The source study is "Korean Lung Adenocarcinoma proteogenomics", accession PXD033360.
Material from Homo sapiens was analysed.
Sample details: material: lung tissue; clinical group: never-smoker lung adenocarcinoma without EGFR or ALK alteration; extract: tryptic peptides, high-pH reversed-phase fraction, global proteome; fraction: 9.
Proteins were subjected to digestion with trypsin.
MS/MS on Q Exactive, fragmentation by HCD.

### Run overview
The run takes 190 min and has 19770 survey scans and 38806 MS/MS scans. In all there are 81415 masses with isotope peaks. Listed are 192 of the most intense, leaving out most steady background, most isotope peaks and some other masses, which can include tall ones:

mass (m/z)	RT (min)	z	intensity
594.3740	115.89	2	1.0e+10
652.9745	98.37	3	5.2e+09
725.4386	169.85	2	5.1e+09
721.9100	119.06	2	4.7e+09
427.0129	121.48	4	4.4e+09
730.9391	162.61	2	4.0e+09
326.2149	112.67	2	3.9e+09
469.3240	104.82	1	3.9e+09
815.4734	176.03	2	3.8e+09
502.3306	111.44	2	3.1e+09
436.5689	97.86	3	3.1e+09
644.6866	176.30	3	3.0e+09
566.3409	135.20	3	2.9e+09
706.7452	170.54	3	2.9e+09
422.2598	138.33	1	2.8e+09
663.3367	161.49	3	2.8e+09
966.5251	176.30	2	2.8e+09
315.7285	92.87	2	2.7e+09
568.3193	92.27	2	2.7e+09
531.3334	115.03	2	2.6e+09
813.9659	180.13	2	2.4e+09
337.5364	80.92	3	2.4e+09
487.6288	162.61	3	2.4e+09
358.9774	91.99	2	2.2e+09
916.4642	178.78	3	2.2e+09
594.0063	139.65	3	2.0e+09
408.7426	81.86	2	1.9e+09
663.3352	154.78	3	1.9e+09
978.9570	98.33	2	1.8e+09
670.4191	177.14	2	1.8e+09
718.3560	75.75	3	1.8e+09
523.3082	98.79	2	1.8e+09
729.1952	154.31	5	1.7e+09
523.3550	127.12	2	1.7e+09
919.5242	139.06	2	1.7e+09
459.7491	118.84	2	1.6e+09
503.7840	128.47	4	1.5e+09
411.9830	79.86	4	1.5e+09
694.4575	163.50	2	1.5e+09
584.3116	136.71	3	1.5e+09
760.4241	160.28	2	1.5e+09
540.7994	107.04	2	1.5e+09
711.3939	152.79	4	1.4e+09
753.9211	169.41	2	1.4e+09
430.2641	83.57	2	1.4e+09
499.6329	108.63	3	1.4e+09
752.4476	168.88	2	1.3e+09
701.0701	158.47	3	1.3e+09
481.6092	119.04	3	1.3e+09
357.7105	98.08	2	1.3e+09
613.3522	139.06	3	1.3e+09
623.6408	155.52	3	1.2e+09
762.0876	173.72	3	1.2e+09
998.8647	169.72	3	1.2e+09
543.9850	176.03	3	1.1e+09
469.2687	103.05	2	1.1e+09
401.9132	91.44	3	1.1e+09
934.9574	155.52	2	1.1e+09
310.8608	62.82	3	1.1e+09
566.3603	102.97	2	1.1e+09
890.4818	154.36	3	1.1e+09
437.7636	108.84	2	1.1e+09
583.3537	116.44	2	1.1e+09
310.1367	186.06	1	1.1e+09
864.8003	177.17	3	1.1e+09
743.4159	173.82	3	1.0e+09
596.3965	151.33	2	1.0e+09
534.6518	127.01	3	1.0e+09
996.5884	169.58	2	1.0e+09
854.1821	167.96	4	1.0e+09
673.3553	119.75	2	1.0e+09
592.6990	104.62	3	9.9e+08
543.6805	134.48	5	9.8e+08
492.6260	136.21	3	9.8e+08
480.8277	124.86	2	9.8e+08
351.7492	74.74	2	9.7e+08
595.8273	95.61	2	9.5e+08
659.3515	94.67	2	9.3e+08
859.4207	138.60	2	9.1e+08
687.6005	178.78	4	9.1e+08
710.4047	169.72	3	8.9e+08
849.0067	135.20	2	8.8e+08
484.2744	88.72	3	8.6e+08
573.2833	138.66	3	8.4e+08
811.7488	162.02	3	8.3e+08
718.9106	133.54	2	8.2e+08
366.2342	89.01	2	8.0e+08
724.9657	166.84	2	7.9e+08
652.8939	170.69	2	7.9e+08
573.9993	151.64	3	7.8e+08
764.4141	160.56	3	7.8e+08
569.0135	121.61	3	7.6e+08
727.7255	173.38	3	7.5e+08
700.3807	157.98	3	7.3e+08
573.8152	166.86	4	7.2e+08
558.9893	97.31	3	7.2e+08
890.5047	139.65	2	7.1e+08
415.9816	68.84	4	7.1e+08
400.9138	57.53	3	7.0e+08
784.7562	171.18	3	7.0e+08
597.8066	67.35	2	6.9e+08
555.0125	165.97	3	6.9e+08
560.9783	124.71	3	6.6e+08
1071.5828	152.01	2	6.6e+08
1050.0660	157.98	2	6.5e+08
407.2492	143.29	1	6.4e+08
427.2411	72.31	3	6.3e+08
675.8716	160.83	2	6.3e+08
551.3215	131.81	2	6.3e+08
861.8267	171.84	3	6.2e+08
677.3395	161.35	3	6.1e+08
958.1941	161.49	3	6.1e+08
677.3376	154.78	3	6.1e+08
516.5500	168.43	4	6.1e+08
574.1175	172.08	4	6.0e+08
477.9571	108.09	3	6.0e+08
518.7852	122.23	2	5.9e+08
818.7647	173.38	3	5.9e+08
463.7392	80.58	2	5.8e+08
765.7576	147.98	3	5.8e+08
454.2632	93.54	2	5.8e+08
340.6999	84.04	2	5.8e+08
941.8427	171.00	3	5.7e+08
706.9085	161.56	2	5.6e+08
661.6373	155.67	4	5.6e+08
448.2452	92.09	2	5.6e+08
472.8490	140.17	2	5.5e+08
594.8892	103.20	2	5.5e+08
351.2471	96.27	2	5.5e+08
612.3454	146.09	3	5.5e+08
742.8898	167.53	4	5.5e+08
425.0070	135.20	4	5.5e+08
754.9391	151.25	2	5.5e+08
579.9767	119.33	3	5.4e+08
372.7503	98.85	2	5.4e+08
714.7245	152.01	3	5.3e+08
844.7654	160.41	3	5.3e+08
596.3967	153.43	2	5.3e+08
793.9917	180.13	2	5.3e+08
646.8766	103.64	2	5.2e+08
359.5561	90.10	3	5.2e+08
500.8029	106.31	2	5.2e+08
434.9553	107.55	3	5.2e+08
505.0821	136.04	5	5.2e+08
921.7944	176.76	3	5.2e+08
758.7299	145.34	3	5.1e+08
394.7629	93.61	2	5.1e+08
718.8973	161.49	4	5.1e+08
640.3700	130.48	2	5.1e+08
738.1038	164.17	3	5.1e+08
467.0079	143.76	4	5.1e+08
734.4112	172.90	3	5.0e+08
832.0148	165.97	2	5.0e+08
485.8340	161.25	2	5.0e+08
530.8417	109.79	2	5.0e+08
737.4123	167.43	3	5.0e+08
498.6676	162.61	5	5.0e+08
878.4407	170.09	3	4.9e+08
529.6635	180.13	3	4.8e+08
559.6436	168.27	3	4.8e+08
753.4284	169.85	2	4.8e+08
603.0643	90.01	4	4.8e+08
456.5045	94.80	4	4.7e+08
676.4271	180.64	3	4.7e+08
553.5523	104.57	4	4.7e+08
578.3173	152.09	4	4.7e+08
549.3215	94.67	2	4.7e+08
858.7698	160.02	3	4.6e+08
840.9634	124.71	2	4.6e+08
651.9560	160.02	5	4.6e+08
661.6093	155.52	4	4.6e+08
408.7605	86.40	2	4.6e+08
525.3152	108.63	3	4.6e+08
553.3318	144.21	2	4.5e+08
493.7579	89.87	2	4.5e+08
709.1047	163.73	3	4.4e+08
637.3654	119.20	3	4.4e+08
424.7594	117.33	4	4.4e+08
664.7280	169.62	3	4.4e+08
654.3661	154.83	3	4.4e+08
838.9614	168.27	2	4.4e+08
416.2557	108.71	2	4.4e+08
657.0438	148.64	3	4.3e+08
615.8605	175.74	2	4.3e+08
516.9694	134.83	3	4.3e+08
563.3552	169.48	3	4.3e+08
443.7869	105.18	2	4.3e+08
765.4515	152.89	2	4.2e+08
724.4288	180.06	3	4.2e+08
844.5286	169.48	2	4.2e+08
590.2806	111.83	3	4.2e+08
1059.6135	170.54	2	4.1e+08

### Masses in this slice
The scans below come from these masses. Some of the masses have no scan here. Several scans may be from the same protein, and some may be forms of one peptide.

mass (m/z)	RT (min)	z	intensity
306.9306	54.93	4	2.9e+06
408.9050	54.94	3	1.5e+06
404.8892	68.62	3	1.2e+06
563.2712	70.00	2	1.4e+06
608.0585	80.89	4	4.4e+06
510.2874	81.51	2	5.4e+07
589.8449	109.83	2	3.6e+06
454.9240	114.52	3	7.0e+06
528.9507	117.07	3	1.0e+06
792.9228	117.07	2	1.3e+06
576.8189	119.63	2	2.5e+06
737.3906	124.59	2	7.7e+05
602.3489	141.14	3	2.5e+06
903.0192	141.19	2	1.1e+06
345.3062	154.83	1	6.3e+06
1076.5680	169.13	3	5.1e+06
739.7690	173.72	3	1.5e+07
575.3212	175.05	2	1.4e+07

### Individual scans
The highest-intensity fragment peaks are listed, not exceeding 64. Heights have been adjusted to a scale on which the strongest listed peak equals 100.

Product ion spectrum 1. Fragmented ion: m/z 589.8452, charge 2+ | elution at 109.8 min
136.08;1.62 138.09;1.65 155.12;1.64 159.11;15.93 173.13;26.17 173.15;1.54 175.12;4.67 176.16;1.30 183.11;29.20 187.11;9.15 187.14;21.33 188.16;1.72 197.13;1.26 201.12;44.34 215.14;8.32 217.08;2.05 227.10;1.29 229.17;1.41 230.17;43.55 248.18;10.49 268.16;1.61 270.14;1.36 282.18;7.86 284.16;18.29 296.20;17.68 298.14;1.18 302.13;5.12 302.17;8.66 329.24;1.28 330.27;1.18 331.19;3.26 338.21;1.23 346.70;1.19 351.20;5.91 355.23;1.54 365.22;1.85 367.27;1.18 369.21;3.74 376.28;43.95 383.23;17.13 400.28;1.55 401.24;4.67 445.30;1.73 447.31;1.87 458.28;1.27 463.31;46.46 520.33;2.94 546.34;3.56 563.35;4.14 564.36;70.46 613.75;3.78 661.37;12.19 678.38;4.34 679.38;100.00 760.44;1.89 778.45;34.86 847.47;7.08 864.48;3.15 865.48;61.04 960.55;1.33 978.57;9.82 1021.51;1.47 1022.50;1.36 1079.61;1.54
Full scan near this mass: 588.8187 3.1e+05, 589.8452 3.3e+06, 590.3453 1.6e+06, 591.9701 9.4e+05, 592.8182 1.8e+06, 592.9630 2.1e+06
Labelled peaks:
ion	m/z
y4	679.38
y3	564.36
y6	865.48
y2	463.31
b2	201.12
y1	376.28
whole tag	230.17
y5	778.45
b2-H2O	183.11
a2	173.13
int TI-CO	187.14
int TIS-H2O	284.16
b3-H2O	296.20
b4-H2O	383.23
int SV-CO	159.11
y4-H2O	661.37
y7	978.57
int SV	187.11
int TIS	302.17
int TI	215.14
y6-H2O	847.47
int SVD	302.13
b4	401.24
y3-H2O	546.34
y4-H2O^2+	331.19
int DT	217.08
y5-H2O	760.44
y2-H2O	445.30
y8	1079.61
y7-H2O	960.55
int TI-H2O	197.13
Sequence: VTISVDTSK(tmt) - 0.99
Source protein: Immunoglobulin heavy variable 4-34 (IGHV4-34, P06331) (or a close relative)

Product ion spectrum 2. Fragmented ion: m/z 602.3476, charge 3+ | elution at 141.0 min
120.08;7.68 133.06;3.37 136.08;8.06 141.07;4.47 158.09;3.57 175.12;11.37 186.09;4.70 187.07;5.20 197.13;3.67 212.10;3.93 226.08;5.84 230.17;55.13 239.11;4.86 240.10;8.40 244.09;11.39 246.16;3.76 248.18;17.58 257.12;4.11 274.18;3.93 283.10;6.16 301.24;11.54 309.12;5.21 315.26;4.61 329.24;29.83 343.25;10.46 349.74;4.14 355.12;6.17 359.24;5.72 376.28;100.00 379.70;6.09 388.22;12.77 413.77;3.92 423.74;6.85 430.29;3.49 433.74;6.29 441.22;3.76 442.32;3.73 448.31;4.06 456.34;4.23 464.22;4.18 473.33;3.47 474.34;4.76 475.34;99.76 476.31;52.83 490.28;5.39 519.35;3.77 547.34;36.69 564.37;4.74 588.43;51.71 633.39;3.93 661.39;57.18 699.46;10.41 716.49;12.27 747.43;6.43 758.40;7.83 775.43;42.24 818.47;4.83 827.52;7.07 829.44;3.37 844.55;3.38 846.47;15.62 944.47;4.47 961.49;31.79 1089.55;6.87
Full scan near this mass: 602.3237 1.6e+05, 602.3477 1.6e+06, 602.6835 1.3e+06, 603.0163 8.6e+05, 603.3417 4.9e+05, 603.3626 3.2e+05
Labelled peaks:
ion	m/z
y1	376.28
y2	475.34
b4	661.39
whole tag	230.17
b2	476.31
y3	588.43
b5	775.43
b3	547.34
b7	961.49
b1	329.24
b6	846.47
y4	716.49
a1	301.24
int DQ	244.09
y4-NH3	699.46
b5-NH3	758.40
imm. F	120.08
y5-NH3	827.52
b8	1089.55
a5	747.43
int AD	187.07
a6	818.47
int AN	186.09
b7-NH3	944.47
int QQ	257.12
a2	448.31
a4	633.39
a3	519.35
int AN-CO	158.09
y5	844.55
b6-NH3	829.44
Sequence: (tmt)-VFANNADQQLVK(tmt) - 0.99
Source protein: PCI domain-containing protein 2 (PCID2, Q5JVF3)

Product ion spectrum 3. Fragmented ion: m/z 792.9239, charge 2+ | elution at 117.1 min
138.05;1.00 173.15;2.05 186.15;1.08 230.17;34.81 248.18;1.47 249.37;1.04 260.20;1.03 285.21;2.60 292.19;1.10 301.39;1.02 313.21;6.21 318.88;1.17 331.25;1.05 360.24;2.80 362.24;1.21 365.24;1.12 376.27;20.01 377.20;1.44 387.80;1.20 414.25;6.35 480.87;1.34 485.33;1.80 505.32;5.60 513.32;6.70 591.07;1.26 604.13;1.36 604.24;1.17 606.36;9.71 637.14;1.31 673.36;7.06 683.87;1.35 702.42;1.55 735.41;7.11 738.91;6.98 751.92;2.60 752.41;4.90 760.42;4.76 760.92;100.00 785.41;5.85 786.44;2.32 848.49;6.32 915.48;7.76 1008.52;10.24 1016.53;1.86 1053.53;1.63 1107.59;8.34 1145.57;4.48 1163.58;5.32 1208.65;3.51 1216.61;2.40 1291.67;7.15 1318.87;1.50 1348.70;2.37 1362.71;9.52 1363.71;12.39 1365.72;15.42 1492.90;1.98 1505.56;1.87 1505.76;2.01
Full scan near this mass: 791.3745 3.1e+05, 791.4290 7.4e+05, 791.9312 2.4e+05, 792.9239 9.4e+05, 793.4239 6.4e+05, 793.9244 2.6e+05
Labelled peaks:
ion	m/z
precursor-CH4SO^2+	760.92
whole tag	230.17
y1	376.27
y6	1008.52
y3	606.36
y7	1107.59
b6-CH4SO	915.48
y4	735.41
b4-CH4SO	673.36
b3-CH4SO	513.32
b2-CH4SO	414.25
y5	848.49
y2	505.32
b8-CH4SO	1145.57
y8	1208.65
b5-CH4SO	786.44
b7-CH4SO	1016.53
b1	377.20
Sequence: (tmt)-M(ox)TVC(cam)LETEK(tmt) - 0.99
Source protein: Biliverdin reductase A (BLVRA, P53004)

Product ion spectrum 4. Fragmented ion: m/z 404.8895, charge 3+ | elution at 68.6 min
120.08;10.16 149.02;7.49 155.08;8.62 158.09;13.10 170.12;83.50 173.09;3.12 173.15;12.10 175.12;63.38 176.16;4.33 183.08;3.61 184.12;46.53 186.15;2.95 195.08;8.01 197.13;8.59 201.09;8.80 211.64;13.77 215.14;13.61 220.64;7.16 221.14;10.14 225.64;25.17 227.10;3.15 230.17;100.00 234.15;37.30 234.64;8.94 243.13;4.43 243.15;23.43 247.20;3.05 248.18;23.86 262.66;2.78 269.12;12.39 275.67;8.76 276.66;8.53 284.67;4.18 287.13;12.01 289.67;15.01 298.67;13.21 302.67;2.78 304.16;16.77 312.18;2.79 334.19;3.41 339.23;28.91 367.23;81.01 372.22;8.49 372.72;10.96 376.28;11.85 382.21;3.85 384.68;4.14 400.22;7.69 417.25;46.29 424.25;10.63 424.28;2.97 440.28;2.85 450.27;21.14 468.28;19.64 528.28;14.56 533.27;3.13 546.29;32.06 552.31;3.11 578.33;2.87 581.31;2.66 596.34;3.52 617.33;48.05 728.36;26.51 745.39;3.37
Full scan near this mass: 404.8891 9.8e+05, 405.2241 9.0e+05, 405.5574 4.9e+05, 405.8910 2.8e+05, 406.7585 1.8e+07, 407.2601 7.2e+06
Labelled peaks:
ion	m/z
whole tag	230.17
b1	367.23
y1	175.12
y5	617.33
b1^2+	184.12
y3	417.25
y4	546.29
a1	339.23
y6-NH3	728.36
b2-H2O^2+	225.64
b2-H2O	450.27
b2	468.28
y2	304.16
b3-H2O^2+	289.67
y4-H2O	528.28
int EL-CO	215.14
b3^2+	298.67
y1-NH3	158.09
y2-NH3	287.13
b2^2+	234.64
int AE	201.09
y3-NH3	400.22
int EL	243.13
int AE-H2O	183.08
b3	596.34
b4^2+	334.19
y6	745.39
int AE-CO	173.09
b3-H2O	578.33
a2	440.28
Sequence: (tmt)-HTQAELQ(deam)R - 0.99
Source protein: Laminin subunit beta-2 (LAMB2, P55268)

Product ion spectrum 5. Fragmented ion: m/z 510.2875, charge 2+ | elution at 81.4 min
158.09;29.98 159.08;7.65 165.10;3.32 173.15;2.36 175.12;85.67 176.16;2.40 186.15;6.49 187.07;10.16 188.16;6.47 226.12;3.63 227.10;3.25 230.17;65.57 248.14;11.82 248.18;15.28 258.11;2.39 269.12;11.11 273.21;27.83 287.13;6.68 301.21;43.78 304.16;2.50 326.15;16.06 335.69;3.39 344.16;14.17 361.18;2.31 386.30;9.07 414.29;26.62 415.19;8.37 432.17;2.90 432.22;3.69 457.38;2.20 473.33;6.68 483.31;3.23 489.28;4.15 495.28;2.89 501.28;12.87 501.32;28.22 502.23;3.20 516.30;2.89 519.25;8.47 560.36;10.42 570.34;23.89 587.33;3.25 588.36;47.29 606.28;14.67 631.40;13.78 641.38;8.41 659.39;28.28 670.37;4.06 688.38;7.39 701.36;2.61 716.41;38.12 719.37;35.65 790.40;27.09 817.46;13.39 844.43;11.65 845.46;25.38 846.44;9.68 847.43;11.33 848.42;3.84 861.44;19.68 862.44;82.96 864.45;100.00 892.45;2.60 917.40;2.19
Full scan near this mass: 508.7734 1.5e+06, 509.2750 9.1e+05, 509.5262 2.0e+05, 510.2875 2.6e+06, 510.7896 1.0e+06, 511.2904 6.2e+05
Labelled peaks:
ion	m/z
y1	175.12
whole tag	230.17
b4	588.36
b1	301.21
b6	716.41
y7	719.37
y1-NH3	158.09
b5	659.39
b3	501.32
a1	273.21
b2	414.29
b7	845.46
b4-H2O	570.34
y6	606.28
y3-NH3	344.16
a5	631.40
a7	817.46
precursor-H2O^2+	501.28
a4	560.36
int GE	187.07
a2	386.30
y5	519.25
b5-H2O	641.38
y4-NH3	415.19
int SA	159.08
y2-NH3	287.13
a3	473.33
y4	432.22
b3-H2O	483.31
y5-NH3	502.23
y7-H2O	701.36
y2	304.16
int AGE	258.11
y3	361.18
Sequence: (tmt)-ALSSAGER - 0.99
Source protein: Laminin subunit beta-2 (LAMB2, P55268)

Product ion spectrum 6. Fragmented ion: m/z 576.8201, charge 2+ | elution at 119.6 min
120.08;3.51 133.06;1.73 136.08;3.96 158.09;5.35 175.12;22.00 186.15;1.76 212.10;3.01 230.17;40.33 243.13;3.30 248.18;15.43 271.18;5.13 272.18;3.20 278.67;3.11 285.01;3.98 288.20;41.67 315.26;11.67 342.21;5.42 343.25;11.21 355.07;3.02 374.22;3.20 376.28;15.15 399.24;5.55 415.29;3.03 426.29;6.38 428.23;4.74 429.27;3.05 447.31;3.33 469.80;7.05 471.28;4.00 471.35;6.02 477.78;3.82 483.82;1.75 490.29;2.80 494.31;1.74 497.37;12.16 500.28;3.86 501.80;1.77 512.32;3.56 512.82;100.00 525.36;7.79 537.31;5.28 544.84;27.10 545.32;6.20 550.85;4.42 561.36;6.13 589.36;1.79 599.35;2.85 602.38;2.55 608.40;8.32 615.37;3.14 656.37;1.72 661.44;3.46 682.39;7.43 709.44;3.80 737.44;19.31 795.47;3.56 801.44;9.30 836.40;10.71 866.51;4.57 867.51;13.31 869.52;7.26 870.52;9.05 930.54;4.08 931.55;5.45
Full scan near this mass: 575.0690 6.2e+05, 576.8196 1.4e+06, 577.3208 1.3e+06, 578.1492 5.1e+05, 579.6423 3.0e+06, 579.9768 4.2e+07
Labelled peaks:
ion	m/z
y2	288.20
whole tag	230.17
y1	175.12
a1	315.26
b1	343.25
b5-CH4SO	801.44
b3-CH4SO	525.36
b2-CH4SO	426.29
a3	561.36
y3-H2O	399.24
y1-NH3	158.09
y2-NH3	271.18
y4-CH4SO	500.28
y5-CH4SO	599.35
b2	490.29
b3	589.36
Sequence: (tmt)-LM(ox)VM(ox)EIR - 0.98
Source protein: Proteasome activator complex subunit 1 (PSME1, Q06323)

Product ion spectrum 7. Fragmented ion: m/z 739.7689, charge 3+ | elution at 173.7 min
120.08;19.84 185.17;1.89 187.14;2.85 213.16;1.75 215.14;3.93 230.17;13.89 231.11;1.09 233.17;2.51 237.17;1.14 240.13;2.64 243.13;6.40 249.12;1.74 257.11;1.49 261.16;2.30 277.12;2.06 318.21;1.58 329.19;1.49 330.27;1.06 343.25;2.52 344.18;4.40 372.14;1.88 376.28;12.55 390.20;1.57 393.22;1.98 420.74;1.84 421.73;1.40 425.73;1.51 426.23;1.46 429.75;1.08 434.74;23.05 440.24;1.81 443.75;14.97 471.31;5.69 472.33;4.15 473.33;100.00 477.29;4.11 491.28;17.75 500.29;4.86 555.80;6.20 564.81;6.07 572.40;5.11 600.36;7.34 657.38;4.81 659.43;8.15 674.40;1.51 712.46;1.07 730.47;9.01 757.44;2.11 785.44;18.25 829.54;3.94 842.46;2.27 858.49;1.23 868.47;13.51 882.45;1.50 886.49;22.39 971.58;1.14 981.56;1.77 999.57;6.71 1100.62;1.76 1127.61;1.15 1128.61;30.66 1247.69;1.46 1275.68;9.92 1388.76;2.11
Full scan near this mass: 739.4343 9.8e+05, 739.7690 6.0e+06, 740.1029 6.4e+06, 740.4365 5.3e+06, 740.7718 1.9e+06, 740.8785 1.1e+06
Labelled peaks:
ion	m/z
y2	473.33
b8	1128.61
b6	886.49
imm. F	120.08
b5	785.44
whole tag	230.17
b6-H2O	868.47
y1	376.28
b9	1275.68
y5	730.47
y4	659.43
b3	600.36
b7	999.57
int LE	243.13
b2	471.31
y3	572.40
b4	657.38
int TLE	344.18
y6	829.54
int TL	215.14
int TL-CO	187.14
b1	343.25
int FL-CO	233.17
int FL	261.16
b10	1388.76
a5	757.44
int EF	277.12
int LV-CO	185.17
b7-H2O	981.56
a8	1100.62
int LV	213.16
int EF-CO	249.12
int LEF	390.20
a9	1247.69
a6	858.49
y2^2+	237.17
a7	971.58
y5-H2O	712.46
Sequence: (tmt)-LQEGQTLEFLVASVPK(tmt) - 0.99
Source protein: Laminin subunit beta-2 (LAMB2, P55268)

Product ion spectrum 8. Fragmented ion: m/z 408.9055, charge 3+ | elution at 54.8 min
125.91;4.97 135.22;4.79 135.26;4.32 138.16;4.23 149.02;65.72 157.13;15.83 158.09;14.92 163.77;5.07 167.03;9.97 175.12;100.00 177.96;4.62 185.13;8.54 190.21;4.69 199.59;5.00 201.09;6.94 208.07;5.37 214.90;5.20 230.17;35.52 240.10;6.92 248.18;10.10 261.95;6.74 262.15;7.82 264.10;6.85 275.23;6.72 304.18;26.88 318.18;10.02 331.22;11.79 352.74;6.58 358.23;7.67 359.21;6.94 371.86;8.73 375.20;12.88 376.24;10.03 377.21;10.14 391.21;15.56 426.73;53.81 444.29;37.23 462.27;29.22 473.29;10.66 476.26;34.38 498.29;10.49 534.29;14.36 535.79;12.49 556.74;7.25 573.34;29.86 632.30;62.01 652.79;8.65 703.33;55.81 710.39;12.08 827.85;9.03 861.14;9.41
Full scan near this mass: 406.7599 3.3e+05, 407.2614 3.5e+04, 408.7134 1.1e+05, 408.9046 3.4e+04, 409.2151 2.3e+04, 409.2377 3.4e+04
Labelled peaks:
ion	m/z
y1	175.12
b5^2+	426.73
y4	444.29
whole tag	230.17
b6^2+	476.26
y5	573.34
b4^2+	391.21
y1-NH3	158.09
y6	710.39
a1	331.22
b2-NH3	498.29
b3-NH3^2+	318.18
b1	359.21
Sequence: (tmt)-ERHEAVVR - 0.99
Source protein: Ensconsin (MAP7, Q14244)

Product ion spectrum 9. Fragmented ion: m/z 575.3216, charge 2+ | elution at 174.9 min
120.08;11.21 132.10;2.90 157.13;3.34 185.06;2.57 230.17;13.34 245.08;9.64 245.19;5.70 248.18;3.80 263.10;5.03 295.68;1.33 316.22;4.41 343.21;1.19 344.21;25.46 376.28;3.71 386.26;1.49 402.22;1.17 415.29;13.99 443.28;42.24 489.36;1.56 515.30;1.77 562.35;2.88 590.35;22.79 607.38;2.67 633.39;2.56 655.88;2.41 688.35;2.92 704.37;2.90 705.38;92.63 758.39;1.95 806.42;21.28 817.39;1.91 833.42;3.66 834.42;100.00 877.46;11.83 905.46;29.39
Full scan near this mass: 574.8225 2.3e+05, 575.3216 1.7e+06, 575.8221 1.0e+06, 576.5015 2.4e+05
Labelled peaks:
ion	m/z
b5	834.42
b4	705.38
b2	443.28
b6	905.46
b1	344.21
b3	590.35
y7	806.42
a2	415.29
whole tag	230.17
a6	877.46
imm. F	120.08
int DE	245.08
y2	245.19
int FD	263.10
b4-NH3	688.35
y1	132.10
a3	562.35
b5-NH3	817.39
Sequence: (tmt)-NVFDEAIL - 0.99
Source protein: Cell division control protein 42 homolog (CDC42, P60953)

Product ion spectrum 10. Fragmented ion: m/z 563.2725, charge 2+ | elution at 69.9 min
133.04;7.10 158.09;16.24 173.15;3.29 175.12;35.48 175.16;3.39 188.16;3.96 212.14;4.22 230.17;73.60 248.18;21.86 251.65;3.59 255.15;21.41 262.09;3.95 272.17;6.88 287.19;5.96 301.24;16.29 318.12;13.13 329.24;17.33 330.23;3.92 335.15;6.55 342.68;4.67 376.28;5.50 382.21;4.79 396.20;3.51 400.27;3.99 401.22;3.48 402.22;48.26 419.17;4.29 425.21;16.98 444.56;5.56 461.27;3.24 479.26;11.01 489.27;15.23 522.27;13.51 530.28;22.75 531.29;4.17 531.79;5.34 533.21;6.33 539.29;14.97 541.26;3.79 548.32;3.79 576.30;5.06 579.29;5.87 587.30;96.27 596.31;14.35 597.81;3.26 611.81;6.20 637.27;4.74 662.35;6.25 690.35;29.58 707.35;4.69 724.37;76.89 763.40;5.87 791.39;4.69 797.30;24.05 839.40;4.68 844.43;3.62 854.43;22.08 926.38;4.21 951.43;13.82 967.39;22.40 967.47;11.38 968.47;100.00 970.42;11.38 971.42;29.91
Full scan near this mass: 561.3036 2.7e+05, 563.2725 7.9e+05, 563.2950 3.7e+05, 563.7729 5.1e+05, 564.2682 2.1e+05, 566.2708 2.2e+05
Labelled peaks:
ion	m/z
whole tag	230.17
y1	175.12
b4	690.35
y6	797.30
b1	329.24
a1	301.24
y1-NH3	158.09
b2	489.27
b6	951.43
y2-NH3	318.12
imm. C(cam)	133.04
y2	335.15
y4-NH3	533.21
a4	662.35
a5	763.40
b3	576.30
y5	637.27
b5	791.39
y3-NH3	419.17
a2	461.27
Sequence: (tmt)-VC(cam)SNTC(cam)R - 0.99
Source protein: Glucocorticoid modulatory element-binding protein 2 (GMEB2, Q9UKD1) (or a close relative)

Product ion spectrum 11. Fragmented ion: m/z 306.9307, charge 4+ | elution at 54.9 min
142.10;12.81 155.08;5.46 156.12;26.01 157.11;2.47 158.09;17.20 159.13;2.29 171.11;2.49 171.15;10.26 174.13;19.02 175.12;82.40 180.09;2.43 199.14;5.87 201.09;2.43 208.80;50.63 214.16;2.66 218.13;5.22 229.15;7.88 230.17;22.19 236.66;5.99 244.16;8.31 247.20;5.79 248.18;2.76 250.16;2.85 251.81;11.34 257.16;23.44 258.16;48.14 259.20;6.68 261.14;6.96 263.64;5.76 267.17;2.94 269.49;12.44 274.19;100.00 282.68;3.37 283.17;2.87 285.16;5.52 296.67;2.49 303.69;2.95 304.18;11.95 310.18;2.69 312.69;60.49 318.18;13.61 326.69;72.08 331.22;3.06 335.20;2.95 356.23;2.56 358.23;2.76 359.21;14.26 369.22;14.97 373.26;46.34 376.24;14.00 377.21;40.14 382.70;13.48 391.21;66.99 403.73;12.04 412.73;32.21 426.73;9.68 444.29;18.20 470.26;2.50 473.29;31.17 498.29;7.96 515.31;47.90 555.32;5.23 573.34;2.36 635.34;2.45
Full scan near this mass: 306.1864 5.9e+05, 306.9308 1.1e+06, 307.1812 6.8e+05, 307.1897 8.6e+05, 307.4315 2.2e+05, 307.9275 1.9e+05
The same neutral mass as scan 8, at another charge and at about the same time. Shared peaks include scan 8's b1, b4^2+, b5^2+, y1, y4 and y5.
Labelled peaks:
ion	m/z
y2	274.19
y1	175.12
b3^2+	326.69
b4^2+	391.21
b2^2+	258.16
b2	515.31
y3	373.26
y2-NH3	257.16
whole tag	230.17
y4	444.29
y1-NH3	158.09
b1	359.21
b3-NH3^2+	318.18
b4-NH3^2+	382.70
int VV-CO	171.15
b5^2+	426.73
b2-NH3	498.29
b4^3+	261.14
int VV	199.14
y5-H2O	555.32
b3^3+	218.13
a1	331.22
y3-NH3	356.23
int AV	171.11
y1-H2O	157.11
b3-NH3	635.34
int EA	201.09
y5	573.34
Sequence: (tmt)-ERHEAVVR - 0.99
Source protein: Ensconsin (MAP7, Q14244)

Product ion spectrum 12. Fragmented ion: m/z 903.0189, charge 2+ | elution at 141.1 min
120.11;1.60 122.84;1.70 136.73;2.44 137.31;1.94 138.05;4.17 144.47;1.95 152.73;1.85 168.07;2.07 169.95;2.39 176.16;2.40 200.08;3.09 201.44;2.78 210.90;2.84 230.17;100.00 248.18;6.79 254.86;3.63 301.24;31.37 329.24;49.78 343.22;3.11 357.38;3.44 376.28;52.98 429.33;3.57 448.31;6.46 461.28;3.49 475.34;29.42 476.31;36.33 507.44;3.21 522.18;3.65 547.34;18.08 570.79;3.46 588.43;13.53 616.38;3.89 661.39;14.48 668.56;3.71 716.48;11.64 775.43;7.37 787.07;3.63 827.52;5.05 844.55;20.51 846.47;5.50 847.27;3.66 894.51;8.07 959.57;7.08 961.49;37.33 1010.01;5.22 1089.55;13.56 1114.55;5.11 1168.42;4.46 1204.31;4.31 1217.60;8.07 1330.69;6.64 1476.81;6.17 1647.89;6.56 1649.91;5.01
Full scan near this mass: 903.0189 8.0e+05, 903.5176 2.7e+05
The same neutral mass as scan 2, in a different charge state and at about the same time. Recurring here: scan 2's b6, b7, b8, y1, y2, y3, y4 and y5.
Labelled peaks:
ion	m/z
whole tag	230.17
y1	376.28
b1	329.24
b7	961.49
b2	476.31
a1	301.24
y2	475.34
y5	844.55
b3	547.34
b4	661.39
b8	1089.55
y3	588.43
y4	716.48
precursor-NH3^2+	894.51
b9	1217.60
b5	775.43
y6	959.57
b10	1330.69
a2	448.31
b6	846.47
y5-NH3	827.52
Sequence: (tmt)-VFANNADQQLVK(tmt) - 0.99
Source protein: PCI domain-containing protein 2 (PCID2, Q5JVF3)

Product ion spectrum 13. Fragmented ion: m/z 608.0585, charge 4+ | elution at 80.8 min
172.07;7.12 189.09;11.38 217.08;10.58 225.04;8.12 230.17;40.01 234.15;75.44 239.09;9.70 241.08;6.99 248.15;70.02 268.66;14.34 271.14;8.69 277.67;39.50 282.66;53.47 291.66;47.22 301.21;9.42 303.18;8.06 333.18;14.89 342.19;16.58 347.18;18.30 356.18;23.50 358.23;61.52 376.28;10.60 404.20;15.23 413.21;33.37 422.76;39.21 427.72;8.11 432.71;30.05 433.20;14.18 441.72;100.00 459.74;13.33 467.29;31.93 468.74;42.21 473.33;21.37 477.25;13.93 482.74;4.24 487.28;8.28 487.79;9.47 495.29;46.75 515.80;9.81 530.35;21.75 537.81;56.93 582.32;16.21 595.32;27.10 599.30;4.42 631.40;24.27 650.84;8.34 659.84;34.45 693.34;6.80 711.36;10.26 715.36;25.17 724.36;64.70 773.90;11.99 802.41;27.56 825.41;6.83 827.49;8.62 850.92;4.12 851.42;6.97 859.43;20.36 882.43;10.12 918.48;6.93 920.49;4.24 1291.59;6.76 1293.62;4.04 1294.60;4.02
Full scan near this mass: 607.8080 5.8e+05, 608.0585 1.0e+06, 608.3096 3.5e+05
Labelled peaks:
ion	m/z
b7^2+	441.72
b3^2+	248.15
y11^2+	724.36
b2	358.23
y8^2+	537.81
b4-H2O^2+	282.66
b4^2+	291.66
b3	495.29
whole tag	230.17
y6^2+	422.76
y10^2+	659.84
b6^2+	413.21
a3	467.29
b7-H2O^2+	432.71
y13^2+	802.41
y9^2+	595.32
y11-H2O^2+	715.36
y4	631.40
b5^2+	356.18
y3	530.35
y2	473.33
y14^2+	859.43
b5-H2O^2+	347.18
b4	582.32
b6-H2O^2+	404.20
b7-NH3^2+	433.20
y12^2+	773.90
int SE-CO	189.09
y1	376.28
int SE	217.08
b5	711.36
b7	882.43
y7^2+ 13C	487.79
b1	301.21
int NGV	271.14
y6-NH3	827.49
y10-H2O^2+	650.84
y7^2+	487.28
int NG	172.07
y14-NH3^2+ 13C	851.42
b6	825.41
b8-NH3^2+	482.74
y14-NH3^2+	850.92
Sequence: (tmt)-AGHSENGVEEDTEGRTGPK(tmt) as its M+1 isotope - 0.99
Source protein: Opioid growth factor receptor (OGFR, Q9NZT2)

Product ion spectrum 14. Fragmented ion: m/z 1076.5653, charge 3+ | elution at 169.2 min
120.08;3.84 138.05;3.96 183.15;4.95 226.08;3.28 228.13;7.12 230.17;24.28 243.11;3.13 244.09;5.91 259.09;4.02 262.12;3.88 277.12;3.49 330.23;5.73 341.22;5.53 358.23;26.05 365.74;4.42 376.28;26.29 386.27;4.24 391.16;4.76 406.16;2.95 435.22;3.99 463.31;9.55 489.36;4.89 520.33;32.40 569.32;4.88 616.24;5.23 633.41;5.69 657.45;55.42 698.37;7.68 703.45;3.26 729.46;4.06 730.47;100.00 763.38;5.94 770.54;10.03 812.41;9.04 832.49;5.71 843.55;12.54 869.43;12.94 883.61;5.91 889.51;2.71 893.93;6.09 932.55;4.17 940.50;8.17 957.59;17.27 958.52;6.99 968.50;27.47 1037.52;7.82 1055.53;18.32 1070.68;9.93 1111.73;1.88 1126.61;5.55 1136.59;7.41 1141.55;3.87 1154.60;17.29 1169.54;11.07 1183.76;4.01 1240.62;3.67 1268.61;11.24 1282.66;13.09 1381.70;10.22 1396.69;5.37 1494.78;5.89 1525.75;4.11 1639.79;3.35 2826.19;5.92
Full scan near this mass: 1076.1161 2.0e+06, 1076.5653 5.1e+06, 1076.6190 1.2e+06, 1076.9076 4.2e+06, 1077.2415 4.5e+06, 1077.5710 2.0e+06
Labelled peaks:
ion	m/z
y5	730.47
y3	520.33
b7	968.50
y1	376.28
b1	358.23
whole tag	230.17
b8	1055.53
b9	1154.60
y7	957.59
b10	1282.66
b6	869.43
y6	843.55
y8	1070.68
y2	463.31
b5	812.41
a7	940.50
b8-H2O	1037.52
b4	698.37
b9-H2O	1136.59
int VQ	228.13
int NE	244.09
a1	330.23
y4	633.41
a9	1126.61
int IIN	341.22
b11	1396.69
b3	569.32
int ENF	391.16
y5^2+	365.74
b12	1525.75
int EE	259.09
y9	1183.76
int NF	262.12
imm. F	120.08
int FE	277.12
b13	1639.79
int NE-H2O	226.08
int QN	243.11
int FEE	406.16
Sequence: (tmt)-QPNENGVSVQNENFEEIINLPIGSK(tmt) - 0.99
Source protein: Ensconsin (MAP7, Q14244)

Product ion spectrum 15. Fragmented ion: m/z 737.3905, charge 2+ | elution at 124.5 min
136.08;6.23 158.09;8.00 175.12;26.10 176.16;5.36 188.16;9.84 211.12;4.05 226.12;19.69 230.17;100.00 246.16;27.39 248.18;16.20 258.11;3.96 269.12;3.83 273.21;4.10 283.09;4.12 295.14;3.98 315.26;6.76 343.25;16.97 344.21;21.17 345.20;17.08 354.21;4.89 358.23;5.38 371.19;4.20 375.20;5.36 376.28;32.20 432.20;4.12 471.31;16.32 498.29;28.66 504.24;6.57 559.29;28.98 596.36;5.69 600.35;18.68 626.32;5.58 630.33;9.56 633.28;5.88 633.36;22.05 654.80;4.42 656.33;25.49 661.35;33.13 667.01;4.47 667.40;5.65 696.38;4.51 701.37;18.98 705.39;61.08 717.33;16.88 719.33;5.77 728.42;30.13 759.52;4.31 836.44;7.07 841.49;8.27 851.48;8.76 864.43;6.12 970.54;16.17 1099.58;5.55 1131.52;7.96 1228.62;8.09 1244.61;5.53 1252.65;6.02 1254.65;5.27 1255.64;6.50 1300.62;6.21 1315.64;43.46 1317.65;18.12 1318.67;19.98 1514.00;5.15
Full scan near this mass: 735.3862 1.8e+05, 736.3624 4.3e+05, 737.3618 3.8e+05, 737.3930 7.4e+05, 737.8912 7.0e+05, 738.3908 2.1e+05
Labelled peaks:
ion	m/z
whole tag	230.17
b4	728.42
y2	246.16
y1	175.12
b3	600.35
b1	343.25
b2	471.31
b6	970.54
b5	841.49
b8	1228.62
y1-NH3	158.09
y9	1131.52
a1	315.26
y4	504.24
y5	633.28
b7	1099.58
y3	375.20
int EQL	371.19
Sequence: (tmt)-LQEQLEEEAR - 0.99
Source protein: Ciliary rootlet coiled-coil protein 2 (CROCC2, H7BZ55)

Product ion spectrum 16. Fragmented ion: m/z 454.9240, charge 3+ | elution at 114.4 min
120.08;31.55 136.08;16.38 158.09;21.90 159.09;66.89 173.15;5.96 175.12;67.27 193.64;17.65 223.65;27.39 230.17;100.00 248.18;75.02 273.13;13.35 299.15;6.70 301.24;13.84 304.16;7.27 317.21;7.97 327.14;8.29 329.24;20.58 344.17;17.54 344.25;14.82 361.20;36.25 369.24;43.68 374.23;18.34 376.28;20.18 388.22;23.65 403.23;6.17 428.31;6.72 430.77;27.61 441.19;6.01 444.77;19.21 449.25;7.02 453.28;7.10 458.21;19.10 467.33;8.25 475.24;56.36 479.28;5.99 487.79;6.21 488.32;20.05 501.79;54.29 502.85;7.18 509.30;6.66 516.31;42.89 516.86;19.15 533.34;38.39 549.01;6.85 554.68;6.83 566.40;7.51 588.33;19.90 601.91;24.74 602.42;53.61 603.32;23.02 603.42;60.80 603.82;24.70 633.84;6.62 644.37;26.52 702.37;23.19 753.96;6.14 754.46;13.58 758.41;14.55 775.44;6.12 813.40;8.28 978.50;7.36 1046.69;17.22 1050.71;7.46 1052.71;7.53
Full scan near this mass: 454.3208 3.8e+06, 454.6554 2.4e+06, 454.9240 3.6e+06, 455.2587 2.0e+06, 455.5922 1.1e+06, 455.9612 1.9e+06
Labelled peaks:
ion	m/z
whole tag	230.17
y1	175.12
imm. W	159.09
y3	475.24
b6^2+	501.79
b2-NH3	516.31
b2	533.34
y2	361.20
imm. F	120.08
b3-NH3	644.37
b4^2+	388.22
y5	702.37
y1-NH3	158.09
y4	588.33
b5^2+	444.77
y3-NH3	458.21
b1^2+	193.64
y2-NH3	344.17
b4-NH3	758.41
y6-NH3	813.40
precursor-NH3^3+	449.25
b4	775.44
Sequence: (tmt)-RFQNLNWR - 0.99
Source protein: Opioid growth factor receptor (OGFR, Q9NZT2)

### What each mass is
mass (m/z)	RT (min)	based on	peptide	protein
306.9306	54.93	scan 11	(tmt)-ERHEAVVR	MAP7
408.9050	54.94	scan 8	(tmt)-ERHEAVVR	MAP7
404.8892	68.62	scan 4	(tmt)-HTQAELQ(deam)R	LAMB2
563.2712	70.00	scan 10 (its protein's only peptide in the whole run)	(tmt)-VC(cam)SNTC(cam)R	GMEB2 (or a close relative) (rests on one peptide)
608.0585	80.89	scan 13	(tmt)-AGHSENGVEEDTEGRTGPK(tmt) as its M+1 isotope	OGFR
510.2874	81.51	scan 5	(tmt)-ALSSAGER	LAMB2
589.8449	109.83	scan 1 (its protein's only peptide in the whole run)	VTISVDTSK(tmt)	IGHV4-34 (or a close relative) (rests on one peptide)
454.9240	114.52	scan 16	(tmt)-RFQNLNWR	OGFR
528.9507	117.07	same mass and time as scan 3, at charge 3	(tmt)-M(ox)TVC(cam)LETEK(tmt)	BLVRA
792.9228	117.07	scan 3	(tmt)-M(ox)TVC(cam)LETEK(tmt)	BLVRA
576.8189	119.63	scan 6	(tmt)-LM(ox)VM(ox)EIR	PSME1
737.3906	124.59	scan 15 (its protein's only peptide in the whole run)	(tmt)-LQEQLEEEAR	CROCC2 (rests on one peptide)
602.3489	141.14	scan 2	(tmt)-VFANNADQQLVK(tmt)	PCID2
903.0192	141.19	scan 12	(tmt)-VFANNADQQLVK(tmt)	PCID2
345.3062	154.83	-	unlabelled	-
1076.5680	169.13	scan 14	(tmt)-QPNENGVSVQNENFEEIINLPIGSK(tmt)	MAP7
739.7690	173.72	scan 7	(tmt)-LQEGQTLEFLVASVPK(tmt)	LAMB2
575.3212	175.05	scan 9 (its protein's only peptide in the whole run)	(tmt)-NVFDEAIL	CDC42 (rests on one peptide)

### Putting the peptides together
- Scans 4, 5 and 7: 3 peptides of Laminin subunit beta-2 (LAMB2, P55268). These scans cover residues 602-617, 1458-1465 and 1652-1659 of its 1798 residues.
- Scans 8, 11 and 14: 2 peptides of Ensconsin (MAP7, Q14244). These scans cover residues 137-144 and 679-703 of its 749 residues.
- Scans 13 and 16: 2 peptides of Opioid growth factor receptor (OGFR, Q9NZT2). These scans cover residues 199-206 and 493-511 of its 677 residues.